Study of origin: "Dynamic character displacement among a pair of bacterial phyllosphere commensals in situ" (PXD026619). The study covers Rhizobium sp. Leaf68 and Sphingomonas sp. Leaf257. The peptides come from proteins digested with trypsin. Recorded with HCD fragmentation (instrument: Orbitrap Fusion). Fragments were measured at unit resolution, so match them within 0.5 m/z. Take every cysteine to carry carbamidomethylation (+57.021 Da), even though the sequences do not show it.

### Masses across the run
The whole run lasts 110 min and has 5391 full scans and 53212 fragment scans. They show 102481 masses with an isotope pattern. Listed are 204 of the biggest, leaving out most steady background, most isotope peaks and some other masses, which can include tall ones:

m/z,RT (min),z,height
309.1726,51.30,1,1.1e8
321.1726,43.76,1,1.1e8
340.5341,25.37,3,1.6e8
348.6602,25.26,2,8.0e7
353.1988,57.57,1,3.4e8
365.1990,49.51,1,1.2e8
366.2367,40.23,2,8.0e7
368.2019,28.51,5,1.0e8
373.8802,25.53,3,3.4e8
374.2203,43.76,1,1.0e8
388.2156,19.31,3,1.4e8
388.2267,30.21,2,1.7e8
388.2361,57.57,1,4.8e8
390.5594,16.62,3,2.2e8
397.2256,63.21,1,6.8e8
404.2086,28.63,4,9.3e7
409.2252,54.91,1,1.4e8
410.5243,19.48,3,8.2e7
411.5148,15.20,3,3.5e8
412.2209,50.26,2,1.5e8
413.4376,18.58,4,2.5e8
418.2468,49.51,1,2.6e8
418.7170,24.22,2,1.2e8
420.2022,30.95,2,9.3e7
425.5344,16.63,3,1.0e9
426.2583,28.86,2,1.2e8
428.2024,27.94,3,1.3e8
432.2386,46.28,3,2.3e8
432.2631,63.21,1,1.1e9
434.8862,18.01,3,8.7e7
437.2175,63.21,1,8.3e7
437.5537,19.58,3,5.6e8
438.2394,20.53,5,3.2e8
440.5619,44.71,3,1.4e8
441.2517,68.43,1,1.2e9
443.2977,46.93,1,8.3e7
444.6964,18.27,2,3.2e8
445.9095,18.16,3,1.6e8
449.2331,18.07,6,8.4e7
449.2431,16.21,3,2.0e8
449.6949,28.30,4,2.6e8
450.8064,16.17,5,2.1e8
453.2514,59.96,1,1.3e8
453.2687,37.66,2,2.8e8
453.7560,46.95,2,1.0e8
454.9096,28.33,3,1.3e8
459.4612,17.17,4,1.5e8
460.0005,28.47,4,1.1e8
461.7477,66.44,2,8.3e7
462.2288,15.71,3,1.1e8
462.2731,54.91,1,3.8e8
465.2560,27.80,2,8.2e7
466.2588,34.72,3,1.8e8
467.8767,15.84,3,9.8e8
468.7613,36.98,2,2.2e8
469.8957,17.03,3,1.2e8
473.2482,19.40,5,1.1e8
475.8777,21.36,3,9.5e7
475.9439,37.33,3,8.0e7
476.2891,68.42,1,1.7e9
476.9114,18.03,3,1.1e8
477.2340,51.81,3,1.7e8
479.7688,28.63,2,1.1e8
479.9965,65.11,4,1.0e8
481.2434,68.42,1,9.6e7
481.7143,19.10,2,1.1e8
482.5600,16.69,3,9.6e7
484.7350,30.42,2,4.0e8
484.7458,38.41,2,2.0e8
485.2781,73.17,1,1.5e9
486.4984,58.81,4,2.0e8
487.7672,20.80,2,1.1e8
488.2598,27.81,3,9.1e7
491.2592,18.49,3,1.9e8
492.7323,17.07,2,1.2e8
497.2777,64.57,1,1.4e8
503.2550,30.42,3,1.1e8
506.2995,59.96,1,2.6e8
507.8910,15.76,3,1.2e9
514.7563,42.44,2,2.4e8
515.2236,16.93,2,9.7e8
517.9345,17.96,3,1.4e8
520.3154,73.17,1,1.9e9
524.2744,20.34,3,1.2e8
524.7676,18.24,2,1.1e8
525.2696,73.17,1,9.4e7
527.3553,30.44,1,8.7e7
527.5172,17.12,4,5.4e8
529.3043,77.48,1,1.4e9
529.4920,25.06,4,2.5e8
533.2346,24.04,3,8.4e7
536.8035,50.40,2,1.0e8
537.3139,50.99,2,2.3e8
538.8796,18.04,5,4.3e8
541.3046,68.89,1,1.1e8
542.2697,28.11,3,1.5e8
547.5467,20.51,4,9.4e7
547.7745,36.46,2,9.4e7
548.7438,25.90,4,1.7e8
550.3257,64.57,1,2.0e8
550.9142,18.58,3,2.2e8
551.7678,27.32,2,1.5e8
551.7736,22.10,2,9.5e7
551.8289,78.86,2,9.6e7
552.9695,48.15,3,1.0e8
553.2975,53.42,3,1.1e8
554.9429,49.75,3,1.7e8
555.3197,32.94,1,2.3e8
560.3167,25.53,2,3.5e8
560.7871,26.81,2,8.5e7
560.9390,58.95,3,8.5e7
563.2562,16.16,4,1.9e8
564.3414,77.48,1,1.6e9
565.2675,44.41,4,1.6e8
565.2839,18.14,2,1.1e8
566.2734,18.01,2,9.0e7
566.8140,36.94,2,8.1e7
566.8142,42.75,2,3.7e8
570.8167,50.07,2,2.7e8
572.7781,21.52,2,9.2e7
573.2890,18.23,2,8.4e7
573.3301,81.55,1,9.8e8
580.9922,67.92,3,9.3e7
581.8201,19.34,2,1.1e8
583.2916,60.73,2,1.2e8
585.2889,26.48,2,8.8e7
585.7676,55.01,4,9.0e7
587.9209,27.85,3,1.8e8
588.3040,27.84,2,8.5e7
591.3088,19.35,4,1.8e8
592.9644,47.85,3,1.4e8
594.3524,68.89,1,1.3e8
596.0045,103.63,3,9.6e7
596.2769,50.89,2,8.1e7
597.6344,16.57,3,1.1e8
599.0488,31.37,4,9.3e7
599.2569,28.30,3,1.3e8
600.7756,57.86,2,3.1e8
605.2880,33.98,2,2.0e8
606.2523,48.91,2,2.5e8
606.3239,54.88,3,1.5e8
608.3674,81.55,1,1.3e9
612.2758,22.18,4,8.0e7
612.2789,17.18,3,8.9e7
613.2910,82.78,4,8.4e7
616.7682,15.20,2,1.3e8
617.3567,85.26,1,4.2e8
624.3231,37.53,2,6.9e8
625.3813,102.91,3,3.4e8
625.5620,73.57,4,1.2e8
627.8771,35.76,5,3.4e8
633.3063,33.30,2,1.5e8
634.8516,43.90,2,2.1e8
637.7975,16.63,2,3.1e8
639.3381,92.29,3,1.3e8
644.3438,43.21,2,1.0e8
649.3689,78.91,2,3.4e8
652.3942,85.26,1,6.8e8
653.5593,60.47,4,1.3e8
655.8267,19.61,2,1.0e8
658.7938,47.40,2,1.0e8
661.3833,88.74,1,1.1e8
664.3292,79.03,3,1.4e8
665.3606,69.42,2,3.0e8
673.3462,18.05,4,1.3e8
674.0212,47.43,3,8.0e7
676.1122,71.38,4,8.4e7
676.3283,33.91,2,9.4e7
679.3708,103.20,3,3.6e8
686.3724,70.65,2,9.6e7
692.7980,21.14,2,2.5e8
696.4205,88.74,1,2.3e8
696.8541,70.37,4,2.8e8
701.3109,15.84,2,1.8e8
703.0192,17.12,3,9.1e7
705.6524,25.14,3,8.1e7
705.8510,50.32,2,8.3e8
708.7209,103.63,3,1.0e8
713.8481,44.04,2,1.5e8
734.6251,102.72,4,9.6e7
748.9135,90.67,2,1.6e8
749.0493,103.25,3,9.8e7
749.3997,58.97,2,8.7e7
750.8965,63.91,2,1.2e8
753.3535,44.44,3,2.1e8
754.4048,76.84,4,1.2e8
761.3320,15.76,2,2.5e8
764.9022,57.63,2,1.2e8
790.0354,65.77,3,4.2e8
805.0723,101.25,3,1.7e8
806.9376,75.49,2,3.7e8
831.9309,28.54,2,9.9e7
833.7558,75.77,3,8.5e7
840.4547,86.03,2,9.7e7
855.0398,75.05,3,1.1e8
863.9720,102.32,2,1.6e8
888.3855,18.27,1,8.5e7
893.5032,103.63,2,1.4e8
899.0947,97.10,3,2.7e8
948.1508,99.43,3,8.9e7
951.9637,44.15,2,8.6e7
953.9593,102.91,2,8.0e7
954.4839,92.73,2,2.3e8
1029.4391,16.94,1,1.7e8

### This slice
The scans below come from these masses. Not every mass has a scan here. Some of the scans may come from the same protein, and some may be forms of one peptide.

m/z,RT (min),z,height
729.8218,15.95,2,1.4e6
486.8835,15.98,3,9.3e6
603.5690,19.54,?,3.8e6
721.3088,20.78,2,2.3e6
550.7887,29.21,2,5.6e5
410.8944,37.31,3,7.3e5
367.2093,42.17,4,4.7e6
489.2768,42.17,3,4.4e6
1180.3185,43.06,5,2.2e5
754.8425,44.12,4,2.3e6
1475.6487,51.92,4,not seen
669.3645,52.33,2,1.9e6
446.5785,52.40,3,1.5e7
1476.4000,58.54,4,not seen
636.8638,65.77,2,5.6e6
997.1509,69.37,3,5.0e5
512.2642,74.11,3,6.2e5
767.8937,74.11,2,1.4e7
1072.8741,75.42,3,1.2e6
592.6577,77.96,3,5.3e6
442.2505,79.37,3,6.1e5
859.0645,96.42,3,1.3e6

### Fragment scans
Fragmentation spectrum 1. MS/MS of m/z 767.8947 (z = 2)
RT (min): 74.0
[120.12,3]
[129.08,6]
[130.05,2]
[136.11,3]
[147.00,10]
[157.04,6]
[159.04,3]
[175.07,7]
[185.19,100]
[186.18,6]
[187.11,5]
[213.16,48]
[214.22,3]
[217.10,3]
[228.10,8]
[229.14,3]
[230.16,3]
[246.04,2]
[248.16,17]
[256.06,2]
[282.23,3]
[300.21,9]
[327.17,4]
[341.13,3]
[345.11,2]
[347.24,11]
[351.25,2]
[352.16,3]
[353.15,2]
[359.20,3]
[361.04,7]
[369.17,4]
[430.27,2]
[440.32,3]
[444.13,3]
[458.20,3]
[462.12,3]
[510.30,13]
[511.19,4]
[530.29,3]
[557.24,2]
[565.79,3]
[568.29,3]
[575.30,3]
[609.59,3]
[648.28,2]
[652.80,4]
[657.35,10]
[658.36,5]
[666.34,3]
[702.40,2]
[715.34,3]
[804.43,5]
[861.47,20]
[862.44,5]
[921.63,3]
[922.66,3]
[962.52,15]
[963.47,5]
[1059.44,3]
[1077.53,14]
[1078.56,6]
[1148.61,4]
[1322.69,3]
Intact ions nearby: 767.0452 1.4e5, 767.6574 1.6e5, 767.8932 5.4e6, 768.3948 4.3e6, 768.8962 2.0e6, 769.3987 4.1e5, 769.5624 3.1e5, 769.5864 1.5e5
Interpreted peaks: immonium F (120.12), y(1)-H2O (129.08), immonium Y (136.11), y(1) (147.00), a(2) (185.19), b(2) (213.16), y(2)-H2O (230.16), y(2) (248.16), b(3)-H2O (282.23), b(3) (300.21), y(3) (347.24), a(4) (359.20), b(4)-H2O (369.17), a(5) (430.27), b(5)-H2O (440.32), b(5) (458.20), y(4) (510.30), y(4) iso1 (511.19), y(5) (657.35), y(5) iso1 (658.36), y(6) (804.43), y(7) (861.47), y(7) iso1 (862.44), y(8) (962.52), y(8) iso1 (963.47), y(9)-H2O (1059.44), y(9) (1077.53), y(9) iso1 (1078.56), y(10) (1148.61), y(12) (1322.69)
Proposed peptide: LVSSADTGFFYVTK, probability 99%

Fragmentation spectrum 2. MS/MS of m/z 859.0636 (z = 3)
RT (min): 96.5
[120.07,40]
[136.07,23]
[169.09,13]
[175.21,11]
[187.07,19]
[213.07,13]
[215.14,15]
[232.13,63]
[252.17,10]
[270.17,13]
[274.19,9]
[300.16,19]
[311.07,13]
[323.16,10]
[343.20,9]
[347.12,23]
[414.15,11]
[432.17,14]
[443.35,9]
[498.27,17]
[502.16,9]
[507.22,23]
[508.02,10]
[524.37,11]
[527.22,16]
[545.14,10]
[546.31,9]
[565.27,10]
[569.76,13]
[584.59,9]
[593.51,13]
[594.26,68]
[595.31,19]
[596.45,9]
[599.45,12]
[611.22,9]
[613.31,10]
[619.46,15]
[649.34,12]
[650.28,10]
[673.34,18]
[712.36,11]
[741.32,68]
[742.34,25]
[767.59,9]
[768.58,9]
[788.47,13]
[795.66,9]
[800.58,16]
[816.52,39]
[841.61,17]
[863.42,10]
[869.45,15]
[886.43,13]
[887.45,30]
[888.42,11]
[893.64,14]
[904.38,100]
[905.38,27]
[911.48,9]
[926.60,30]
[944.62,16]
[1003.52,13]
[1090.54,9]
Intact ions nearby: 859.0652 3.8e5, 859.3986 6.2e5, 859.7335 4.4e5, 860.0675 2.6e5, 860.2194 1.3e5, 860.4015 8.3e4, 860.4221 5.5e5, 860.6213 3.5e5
Interpreted peaks: none
Proposed peptide: unidentified

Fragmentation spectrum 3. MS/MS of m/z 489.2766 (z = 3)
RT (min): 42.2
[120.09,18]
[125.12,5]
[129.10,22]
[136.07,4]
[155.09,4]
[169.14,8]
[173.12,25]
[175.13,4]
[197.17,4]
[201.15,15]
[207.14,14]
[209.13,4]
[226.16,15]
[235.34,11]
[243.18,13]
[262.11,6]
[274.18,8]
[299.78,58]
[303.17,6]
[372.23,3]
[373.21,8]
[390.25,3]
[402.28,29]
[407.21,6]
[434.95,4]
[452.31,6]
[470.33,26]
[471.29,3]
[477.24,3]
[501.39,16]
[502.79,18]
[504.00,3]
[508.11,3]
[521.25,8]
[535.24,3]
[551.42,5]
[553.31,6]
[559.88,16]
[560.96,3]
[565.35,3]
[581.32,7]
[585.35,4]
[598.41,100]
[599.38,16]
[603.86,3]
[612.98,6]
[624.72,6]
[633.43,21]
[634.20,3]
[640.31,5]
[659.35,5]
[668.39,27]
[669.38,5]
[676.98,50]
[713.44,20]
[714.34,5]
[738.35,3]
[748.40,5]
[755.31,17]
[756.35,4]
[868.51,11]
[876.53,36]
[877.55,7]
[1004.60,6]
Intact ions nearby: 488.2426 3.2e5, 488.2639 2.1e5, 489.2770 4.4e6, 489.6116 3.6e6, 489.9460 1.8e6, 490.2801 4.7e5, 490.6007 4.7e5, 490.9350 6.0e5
Interpreted peaks: immonium F (120.09), y(1)-H2O (129.10), immonium Y (136.07), a(2) (173.12), b(2) (201.15), y(5) 2+ (299.78), y(2) (303.17), y(3) (402.28), y(4) (501.39), y(8) 2+ (502.79), y(9) 2+ (559.88), y(5) (598.41), y(5) iso1 (599.38), y(10) 2+ (633.43), y(11) 2+ (676.98), y(6) (713.44), y(6) iso1 (714.34), b(7) (868.51), y(7) (876.53), y(7) iso1 (877.55), y(8) (1004.60)
Proposed peptide: LSFNKYDPVVRK, probability 99%

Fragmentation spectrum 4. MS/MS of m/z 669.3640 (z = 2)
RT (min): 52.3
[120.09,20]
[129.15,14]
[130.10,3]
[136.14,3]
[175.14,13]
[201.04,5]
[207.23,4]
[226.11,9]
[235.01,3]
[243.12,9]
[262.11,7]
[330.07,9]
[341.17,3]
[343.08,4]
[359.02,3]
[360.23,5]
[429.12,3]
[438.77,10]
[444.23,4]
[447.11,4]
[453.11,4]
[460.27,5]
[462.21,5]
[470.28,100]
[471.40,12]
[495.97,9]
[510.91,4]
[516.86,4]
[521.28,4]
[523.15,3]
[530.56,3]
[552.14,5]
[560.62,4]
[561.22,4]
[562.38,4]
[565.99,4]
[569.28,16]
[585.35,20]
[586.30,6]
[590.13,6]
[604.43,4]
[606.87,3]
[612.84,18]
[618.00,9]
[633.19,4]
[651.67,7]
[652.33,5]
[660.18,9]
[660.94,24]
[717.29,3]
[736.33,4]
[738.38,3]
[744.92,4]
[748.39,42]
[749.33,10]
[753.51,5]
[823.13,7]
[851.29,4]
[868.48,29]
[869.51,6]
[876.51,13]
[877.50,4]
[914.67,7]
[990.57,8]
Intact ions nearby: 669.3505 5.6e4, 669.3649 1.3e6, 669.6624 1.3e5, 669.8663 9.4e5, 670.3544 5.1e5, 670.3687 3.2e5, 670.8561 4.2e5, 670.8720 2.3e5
Compared with scan 3, this peptide measures about 128.09 Da lighter. Recurring here: that scan's b(2) and b(7). Moved by the same mass: that scan's y(2) to 175.14 (y(1) here), y(5) to 470.28 (y(4) here), y(6) to 585.35 (y(5) here), y(7) to 748.39 (y(6) here), y(8) to 876.51 (y(7) here).
Interpreted peaks: immonium F (120.09), immonium Y (136.14), y(1) (175.14), b(2) (201.04), b(3)-H2O (330.07), y(7) 2+ (438.77), b(4)-H2O (444.23), b(4) (462.21), y(4) (470.28), y(4) iso1 (471.40), y(8) 2+ (495.97), y(9) 2+ (569.28), y(5) (585.35), y(5) iso1 (586.30), y(10) 2+ (612.84), precursor-H2O 2+ (660.18), b(6)-NH3 (736.33), y(6) (748.39), y(6) iso1 (749.33), b(6) (753.51), b(7) (868.48), b(7) iso1 (869.51), y(7) (876.51), y(7) iso1 (877.50), y(8) (990.57)
Proposed peptide: LSFNKYDPVVR, probability 99%

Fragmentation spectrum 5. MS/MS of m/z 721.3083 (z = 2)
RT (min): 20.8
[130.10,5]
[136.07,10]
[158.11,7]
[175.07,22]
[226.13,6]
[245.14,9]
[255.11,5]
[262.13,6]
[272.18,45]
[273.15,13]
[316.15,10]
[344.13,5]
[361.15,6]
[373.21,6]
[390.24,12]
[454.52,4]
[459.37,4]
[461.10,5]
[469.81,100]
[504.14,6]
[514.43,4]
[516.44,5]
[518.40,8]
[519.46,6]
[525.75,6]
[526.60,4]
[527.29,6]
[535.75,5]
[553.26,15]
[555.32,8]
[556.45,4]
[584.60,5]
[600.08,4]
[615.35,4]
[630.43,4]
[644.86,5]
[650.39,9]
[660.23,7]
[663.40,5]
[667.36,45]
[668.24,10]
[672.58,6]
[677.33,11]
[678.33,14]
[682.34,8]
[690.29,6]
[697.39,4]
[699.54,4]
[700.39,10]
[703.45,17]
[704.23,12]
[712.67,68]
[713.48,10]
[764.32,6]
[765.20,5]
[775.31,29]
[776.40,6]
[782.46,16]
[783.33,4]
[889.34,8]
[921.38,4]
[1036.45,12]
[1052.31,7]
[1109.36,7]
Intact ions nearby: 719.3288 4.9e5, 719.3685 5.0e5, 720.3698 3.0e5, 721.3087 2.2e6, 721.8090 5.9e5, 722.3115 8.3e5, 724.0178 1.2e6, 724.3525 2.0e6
Interpreted peaks: immonium Y (136.07), y(1)-NH3 (158.11), y(1) (175.07), y(2)-NH3 (245.14), y(2) (262.13), y(3)-NH3 (316.15), y(4)-NH3 (373.21), y(4) (390.24), y(5) (553.26), b(10) 2+ (555.32), y(6)-NH3 (650.39), b(6) (660.23), y(6) (667.36), y(6) iso1 (668.24), precursor-H2O 2+ (712.67), y(7)-H2O (764.32), b(7) (775.31), b(7) iso1 (776.40), y(7) (782.46), y(7) iso1 (783.33), b(8) (889.34), b(9) (1052.31), b(10) (1109.36)
Proposed peptide: [Gln->pyro-Glu]-QGYDRGDNYGASR, probability 99%

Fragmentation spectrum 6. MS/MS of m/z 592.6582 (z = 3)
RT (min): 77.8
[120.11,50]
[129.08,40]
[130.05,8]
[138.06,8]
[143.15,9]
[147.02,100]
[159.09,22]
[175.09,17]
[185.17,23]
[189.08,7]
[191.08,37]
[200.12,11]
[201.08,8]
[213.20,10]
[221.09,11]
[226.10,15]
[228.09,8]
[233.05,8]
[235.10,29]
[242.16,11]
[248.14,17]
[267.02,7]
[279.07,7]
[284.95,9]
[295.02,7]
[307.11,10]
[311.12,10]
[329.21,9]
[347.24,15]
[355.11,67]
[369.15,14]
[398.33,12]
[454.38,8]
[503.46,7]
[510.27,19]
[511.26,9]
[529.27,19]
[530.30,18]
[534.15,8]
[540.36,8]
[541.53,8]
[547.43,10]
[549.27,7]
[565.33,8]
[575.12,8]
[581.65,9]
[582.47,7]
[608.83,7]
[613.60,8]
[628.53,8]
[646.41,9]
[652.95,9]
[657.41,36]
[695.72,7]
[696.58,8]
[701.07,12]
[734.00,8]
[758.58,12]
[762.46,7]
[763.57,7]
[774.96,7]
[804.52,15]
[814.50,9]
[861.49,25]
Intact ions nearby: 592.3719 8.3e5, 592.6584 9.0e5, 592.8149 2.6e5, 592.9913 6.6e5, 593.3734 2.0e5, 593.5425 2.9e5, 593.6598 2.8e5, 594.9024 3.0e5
Compared with scan 1, the neutral mass is about 241.18 Da heavier. Shared peaks include scan 1's y(1), y(2), y(3), y(4), y(5), y(6) and y(7). Moved by the same mass: that scan's b(2) to 454.38 (b(4) here).
Interpreted peaks: immonium F (120.11), y(1)-H2O (129.08), y(1) (147.02), b(2) (242.16), y(2) (248.14), y(3)-H2O or y(5) 2+ (329.21), y(3) (347.24), b(3) (355.11), b(4) (454.38), y(4) (510.27), y(4) iso1 (511.26), b(6) (628.53), y(5) (657.41), y(6) (804.52), b(8) (814.50), y(7) (861.49)
Proposed peptide: IKLVSSADTGFFYVTK, probability 99%

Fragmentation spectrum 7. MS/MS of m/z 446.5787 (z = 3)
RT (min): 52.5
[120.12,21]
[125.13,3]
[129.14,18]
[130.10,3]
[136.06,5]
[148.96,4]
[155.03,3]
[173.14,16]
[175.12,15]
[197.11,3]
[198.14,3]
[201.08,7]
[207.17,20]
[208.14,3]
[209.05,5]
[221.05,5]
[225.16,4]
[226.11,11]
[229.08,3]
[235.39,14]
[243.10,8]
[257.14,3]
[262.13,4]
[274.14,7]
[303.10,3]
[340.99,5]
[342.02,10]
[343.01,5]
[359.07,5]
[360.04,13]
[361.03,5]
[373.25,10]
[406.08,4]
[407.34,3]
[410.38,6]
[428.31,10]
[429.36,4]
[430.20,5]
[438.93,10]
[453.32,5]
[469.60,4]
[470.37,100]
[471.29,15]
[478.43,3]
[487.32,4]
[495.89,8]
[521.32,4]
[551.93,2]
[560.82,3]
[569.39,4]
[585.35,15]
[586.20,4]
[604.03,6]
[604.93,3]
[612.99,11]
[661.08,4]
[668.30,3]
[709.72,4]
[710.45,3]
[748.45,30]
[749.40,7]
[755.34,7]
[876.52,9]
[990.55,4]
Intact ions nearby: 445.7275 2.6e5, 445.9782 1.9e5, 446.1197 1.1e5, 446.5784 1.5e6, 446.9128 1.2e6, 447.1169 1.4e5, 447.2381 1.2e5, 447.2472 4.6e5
The same neutral mass as scan 4, in a different charge state and at about the same time. The peaks in common include that scan's y(5), y(6), y(7), y(7) 2+, y(8), y(8) 2+, y(9) 2+ and y(10) 2+.
Interpreted peaks: immonium F (120.12), immonium Y (136.06), a(2) (173.14), y(1) (175.12), b(2) (201.08), y(2)-NH3 (257.14), y(2) (274.14), y(3) (373.25), y(7) 2+ (438.93), y(4)-NH3 (453.32), y(4) (470.37), y(4) iso1 (471.29), y(8) 2+ (495.89), y(9) 2+ (569.39), y(5) (585.35), y(5) iso1 (586.20), y(10) 2+ (612.99), y(6) (748.45), y(6) iso1 (749.40), y(7) (876.52), y(8) (990.55)
Proposed peptide: LSFNKYDPVVR, probability 99%

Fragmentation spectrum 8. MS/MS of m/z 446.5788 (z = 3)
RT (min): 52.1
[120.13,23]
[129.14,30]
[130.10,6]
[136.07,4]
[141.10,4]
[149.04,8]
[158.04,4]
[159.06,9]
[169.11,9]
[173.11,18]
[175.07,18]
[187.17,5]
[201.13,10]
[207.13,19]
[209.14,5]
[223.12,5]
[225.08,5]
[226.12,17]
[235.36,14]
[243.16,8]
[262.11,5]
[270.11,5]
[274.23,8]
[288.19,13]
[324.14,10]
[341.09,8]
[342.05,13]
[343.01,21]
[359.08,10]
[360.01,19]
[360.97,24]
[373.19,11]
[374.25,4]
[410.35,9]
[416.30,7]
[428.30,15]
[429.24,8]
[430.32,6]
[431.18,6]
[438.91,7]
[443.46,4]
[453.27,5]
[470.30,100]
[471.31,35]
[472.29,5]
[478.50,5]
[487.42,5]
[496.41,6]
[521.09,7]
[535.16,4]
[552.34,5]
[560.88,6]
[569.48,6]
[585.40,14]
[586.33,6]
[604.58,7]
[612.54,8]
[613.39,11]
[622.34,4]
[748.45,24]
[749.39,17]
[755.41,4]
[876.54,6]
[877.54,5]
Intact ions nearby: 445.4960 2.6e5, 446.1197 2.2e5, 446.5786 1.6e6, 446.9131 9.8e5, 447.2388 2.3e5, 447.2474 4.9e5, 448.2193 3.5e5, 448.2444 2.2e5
Same precursor as scan 7 and at about the same time. Shared peaks include that scan's y(2), y(3), y(4), y(5), y(6), y(7), y(7) 2+ and y(9) 2+.
Interpreted peaks: immonium F (120.13), immonium Y (136.07), a(2) (173.11), y(1) (175.07), y(3) 2+ (187.17), b(2) (201.13), y(2) (274.23), y(3) (373.19), y(7) 2+ (438.91), y(4)-NH3 (453.27), y(4) (470.30), y(4) iso1 (471.31), y(9) 2+ (569.48), y(5) (585.40), y(5) iso1 (586.33), y(6) (748.45), y(7) (876.54)
Proposed peptide: LSFNKYDPVVR, probability 99%

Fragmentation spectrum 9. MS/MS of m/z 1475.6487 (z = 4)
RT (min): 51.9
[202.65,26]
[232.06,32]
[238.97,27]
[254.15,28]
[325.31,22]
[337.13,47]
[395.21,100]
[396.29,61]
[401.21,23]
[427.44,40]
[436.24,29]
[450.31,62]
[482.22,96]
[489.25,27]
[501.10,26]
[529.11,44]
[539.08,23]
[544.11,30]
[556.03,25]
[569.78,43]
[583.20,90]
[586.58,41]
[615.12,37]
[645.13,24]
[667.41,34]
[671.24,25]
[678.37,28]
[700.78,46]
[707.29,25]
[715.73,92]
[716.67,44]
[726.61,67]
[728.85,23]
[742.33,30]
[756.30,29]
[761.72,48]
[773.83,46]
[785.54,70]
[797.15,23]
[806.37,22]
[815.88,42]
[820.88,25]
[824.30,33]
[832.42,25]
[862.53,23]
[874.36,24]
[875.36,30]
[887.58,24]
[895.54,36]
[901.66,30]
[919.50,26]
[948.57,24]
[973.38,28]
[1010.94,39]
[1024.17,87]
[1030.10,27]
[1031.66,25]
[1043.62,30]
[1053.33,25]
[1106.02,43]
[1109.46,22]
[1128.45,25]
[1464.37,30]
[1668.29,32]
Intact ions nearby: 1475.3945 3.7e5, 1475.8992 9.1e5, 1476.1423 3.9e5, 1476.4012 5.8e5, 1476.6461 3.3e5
Interpreted peaks: none
Proposed peptide: no reliable match

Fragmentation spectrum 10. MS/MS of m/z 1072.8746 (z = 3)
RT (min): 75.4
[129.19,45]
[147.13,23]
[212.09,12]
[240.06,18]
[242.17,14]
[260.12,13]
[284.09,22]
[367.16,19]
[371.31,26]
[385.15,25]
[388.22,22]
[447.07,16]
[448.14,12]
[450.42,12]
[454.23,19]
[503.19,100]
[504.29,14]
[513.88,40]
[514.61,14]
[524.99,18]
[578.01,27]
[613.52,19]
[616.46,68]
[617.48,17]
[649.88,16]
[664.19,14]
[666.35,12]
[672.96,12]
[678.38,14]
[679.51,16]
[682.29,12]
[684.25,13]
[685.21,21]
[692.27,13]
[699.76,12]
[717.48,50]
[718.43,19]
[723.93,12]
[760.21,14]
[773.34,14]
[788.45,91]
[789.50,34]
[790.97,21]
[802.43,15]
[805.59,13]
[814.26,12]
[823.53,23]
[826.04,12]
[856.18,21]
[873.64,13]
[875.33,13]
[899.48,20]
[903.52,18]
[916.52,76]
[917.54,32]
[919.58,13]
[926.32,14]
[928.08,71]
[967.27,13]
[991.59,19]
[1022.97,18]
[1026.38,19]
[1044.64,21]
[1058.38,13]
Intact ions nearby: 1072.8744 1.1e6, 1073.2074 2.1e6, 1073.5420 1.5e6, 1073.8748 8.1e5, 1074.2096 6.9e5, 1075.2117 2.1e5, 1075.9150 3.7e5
Interpreted peaks: none
Proposed peptide: none found

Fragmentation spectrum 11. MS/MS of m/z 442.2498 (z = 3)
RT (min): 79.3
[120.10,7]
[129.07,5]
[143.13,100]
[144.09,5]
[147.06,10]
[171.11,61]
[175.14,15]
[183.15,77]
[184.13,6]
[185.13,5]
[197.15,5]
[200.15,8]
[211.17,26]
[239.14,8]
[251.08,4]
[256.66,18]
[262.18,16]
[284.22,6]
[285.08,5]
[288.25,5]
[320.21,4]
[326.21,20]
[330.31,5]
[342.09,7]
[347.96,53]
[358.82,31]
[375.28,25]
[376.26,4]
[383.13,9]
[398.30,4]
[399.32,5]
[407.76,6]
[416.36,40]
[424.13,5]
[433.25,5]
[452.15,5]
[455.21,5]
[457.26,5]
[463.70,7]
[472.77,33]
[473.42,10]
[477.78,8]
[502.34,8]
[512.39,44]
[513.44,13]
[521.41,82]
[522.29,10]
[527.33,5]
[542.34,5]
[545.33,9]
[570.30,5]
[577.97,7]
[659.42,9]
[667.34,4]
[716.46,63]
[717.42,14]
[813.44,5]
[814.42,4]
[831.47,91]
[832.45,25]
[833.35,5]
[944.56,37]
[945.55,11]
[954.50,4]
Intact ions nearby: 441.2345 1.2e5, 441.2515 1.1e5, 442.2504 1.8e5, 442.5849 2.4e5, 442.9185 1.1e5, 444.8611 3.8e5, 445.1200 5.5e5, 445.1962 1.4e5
Interpreted peaks: immonium F (120.10), a(2) (143.13), b(2) (171.11), y(1) (175.14), y(4) 2+ (256.66), y(2) (262.18), b(3) (284.22), y(5) 2+ (330.31), y(9) 3+ (347.96), y(6) 2+ (358.82), y(3) (375.28), y(3) iso1 (376.26), b(8)-H2O 2+ (398.30), y(7) 2+ (416.36), y(8) 2+ (472.77), y(4) (512.39), y(4) iso1 (513.44), y(9) 2+ (521.41), y(10) 2+ (577.97), y(5) (659.42), y(6) (716.46), y(6) iso1 (717.42), y(7) (831.47), y(7) iso1 (832.45), y(8) (944.56), y(8) iso1 (945.55)
Proposed peptide: AVLPLDGFHLSR, probability 99%

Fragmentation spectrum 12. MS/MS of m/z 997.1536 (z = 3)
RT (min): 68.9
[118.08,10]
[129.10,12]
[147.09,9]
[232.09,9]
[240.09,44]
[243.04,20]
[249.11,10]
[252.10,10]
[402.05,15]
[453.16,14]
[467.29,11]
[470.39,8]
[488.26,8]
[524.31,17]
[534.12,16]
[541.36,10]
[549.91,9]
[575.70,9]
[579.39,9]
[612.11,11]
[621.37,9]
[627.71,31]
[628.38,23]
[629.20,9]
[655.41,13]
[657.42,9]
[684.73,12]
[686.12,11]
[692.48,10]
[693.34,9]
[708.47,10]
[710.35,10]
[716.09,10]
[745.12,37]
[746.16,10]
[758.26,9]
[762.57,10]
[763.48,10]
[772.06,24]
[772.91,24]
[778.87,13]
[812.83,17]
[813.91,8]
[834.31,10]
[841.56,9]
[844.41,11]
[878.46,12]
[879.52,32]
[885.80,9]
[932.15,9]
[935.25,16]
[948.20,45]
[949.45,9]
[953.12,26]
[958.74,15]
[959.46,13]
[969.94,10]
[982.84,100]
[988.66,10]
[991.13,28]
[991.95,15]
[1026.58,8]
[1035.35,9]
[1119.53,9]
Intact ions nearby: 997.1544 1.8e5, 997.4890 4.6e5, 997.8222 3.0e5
Interpreted peaks: none
Proposed peptide: unassigned

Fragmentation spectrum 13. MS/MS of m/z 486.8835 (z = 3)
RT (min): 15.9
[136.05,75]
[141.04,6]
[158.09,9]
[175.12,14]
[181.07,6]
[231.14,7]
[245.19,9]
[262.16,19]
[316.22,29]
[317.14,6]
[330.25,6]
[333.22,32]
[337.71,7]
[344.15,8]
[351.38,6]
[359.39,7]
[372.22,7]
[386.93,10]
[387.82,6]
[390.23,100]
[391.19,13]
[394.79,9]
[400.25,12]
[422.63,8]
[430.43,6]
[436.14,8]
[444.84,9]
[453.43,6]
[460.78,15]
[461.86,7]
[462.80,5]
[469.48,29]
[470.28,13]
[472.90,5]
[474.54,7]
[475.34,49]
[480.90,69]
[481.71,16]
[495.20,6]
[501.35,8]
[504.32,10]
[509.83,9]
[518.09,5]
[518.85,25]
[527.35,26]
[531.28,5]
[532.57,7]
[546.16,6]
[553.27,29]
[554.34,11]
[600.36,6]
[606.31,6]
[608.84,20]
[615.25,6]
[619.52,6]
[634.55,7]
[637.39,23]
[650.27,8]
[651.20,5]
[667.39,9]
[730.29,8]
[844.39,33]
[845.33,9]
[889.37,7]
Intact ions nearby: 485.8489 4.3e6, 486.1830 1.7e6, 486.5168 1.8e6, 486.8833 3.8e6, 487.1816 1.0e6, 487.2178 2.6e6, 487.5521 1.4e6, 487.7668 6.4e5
Relative to scan 5, this peptide measures about 17.03 Da heavier. The peaks in common include scan 5's y(1), y(2), y(4), y(5) and y(6).
Interpreted peaks: immonium Y (136.05), a(2) or y(1)-NH3 (158.09), y(1) (175.12), y(2)-NH3 (245.19), y(2) (262.16), y(3)-NH3 (316.22), y(3) (333.22), y(4)-H2O (372.22), y(4) (390.23), y(4) iso1 (391.19), precursor-H2O 3+ (480.90), y(5) (553.27), y(5) iso1 (554.34), y(11) 2+ (637.39), y(6)-NH3 (650.27), y(6) (667.39), b(8)-NH3 (889.37)
Proposed peptide: QGYDRGDNYGASR, probability 99%

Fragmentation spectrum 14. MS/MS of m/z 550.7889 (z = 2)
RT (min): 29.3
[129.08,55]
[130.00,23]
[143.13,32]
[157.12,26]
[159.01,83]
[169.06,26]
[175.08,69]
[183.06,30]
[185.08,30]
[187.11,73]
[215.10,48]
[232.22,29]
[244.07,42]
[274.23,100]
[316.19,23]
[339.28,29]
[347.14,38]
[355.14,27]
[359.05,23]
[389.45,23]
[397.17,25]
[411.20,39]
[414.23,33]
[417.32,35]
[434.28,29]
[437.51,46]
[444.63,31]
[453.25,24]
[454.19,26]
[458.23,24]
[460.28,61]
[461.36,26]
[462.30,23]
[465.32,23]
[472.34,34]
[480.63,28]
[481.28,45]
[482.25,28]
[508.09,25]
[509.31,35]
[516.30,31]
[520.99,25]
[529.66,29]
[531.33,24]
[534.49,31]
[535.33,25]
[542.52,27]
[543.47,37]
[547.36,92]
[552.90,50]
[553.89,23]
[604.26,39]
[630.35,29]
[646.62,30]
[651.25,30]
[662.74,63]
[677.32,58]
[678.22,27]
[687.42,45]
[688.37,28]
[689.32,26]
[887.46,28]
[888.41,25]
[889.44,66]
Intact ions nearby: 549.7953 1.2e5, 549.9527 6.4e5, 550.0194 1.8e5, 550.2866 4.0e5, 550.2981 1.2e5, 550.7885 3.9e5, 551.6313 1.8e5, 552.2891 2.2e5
Interpreted peaks: none
Proposed peptide: unidentified

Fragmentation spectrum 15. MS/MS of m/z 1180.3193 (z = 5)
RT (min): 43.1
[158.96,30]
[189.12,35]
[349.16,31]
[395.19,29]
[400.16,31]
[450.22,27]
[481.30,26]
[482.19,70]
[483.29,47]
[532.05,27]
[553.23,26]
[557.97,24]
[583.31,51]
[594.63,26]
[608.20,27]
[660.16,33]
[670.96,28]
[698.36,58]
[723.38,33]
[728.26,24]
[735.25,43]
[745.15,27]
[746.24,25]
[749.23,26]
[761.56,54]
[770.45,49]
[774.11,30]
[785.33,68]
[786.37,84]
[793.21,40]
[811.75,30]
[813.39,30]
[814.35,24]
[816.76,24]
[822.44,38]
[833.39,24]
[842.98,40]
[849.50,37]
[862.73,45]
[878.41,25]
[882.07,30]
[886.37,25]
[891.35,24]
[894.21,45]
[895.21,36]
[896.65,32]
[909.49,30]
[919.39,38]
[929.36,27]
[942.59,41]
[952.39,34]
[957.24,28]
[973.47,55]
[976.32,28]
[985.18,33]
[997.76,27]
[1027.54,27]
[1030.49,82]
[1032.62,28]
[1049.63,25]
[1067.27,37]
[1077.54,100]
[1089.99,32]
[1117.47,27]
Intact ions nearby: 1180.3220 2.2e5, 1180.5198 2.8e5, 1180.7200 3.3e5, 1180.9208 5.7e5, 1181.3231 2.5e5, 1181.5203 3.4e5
Interpreted peaks: none
Proposed peptide: no peptide assigned

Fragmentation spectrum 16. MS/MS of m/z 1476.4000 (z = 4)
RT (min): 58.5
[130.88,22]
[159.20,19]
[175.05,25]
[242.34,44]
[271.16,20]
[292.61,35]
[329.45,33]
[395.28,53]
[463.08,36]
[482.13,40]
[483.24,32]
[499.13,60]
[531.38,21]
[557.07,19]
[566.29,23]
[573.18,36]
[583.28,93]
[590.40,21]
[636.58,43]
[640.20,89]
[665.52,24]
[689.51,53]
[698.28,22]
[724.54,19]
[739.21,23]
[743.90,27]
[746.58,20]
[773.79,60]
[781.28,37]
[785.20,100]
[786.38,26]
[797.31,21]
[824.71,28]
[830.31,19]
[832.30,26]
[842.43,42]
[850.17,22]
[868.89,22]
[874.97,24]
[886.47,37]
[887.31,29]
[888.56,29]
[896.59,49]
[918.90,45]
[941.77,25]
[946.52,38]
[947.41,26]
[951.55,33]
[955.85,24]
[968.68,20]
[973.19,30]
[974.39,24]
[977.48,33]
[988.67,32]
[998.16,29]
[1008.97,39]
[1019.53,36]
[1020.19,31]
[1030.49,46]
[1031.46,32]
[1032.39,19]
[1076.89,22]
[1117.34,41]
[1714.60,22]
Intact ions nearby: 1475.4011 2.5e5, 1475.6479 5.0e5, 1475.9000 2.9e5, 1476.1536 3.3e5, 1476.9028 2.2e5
Interpreted peaks: none
Proposed peptide: unidentified

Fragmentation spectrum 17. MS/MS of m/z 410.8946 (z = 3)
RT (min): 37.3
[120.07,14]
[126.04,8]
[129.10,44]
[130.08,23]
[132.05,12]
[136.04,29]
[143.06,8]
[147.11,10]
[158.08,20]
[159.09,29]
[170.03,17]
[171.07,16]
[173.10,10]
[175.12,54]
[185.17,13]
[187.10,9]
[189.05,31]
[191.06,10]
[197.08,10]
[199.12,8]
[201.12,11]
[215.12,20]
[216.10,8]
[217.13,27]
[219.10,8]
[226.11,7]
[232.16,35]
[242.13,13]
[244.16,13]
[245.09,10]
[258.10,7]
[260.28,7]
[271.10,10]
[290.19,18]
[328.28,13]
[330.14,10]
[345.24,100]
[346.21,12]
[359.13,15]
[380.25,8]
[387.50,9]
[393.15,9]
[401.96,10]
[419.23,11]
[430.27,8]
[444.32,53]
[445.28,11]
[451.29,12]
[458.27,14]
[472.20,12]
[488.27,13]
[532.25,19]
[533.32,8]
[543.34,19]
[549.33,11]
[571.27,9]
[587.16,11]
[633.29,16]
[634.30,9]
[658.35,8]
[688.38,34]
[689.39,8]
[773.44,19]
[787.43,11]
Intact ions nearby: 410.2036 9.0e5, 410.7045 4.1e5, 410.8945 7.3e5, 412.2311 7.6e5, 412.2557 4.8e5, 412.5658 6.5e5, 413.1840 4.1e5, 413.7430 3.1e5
Interpreted peaks: y(1)-NH3 (158.08), y(1) (175.12), a(2) (215.12), b(2)-NH3 (226.11), b(3) (330.14), y(3) (345.24), y(7) 2+ or b(7) 2+ (387.50), a(4) (430.27), y(8) 2+ (451.29), y(4) or b(4) (458.27), b(9) 2+ (472.20), y(6) (658.35), y(7) or b(7) (773.44)
Proposed peptide: ELSQDLSIGLR, probability 98%

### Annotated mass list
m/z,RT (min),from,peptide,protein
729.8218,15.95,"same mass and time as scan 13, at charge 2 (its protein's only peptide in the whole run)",QGYDRGDNYGASR,SWFGD domain-containing protein (A0A147HX75) (rests on one peptide)
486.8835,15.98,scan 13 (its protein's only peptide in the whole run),QGYDRGDNYGASR,SWFGD domain-containing protein (A0A147HX75) (rests on one peptide)
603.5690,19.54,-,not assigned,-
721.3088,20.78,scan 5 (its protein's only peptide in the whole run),[Gln->pyro-Glu]-QGYDRGDNYGASR,SWFGD domain-containing protein (A0A147HX75) (rests on one peptide)
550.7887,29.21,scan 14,not assigned,-
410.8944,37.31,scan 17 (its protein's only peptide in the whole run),ELSQDLSIGLR,MobA/VirD2-like nuclease domain-containing protein (A0A2Z4YUH9) (rests on one peptide)
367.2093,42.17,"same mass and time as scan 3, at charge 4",LSFNKYDPVVRK,rpmG
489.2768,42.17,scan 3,LSFNKYDPVVRK,rpmG
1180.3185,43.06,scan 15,not assigned,-
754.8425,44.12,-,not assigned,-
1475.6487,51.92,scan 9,not assigned,-
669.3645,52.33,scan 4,LSFNKYDPVVR,rpmG
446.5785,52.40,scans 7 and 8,LSFNKYDPVVR,rpmG
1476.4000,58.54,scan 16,not assigned,-
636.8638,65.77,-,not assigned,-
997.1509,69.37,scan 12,not assigned,-
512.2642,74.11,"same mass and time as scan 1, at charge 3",LVSSADTGFFYVTK,rpmG
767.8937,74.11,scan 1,LVSSADTGFFYVTK,rpmG
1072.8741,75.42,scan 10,not assigned,-
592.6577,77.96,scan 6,IKLVSSADTGFFYVTK,rpmG
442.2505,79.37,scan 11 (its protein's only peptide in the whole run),AVLPLDGFHLSR,aat (rests on one peptide)
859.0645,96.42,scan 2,not assigned,-

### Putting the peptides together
- Scans 1, 3, 4, 6, 7 and 8: 4 peptides of 50S ribosomal protein L33 (rpmG, A0ABU5LR36, Sphingomonas sanguinis). These scans cover residues 9-24 and 34-45 of its 55 residues.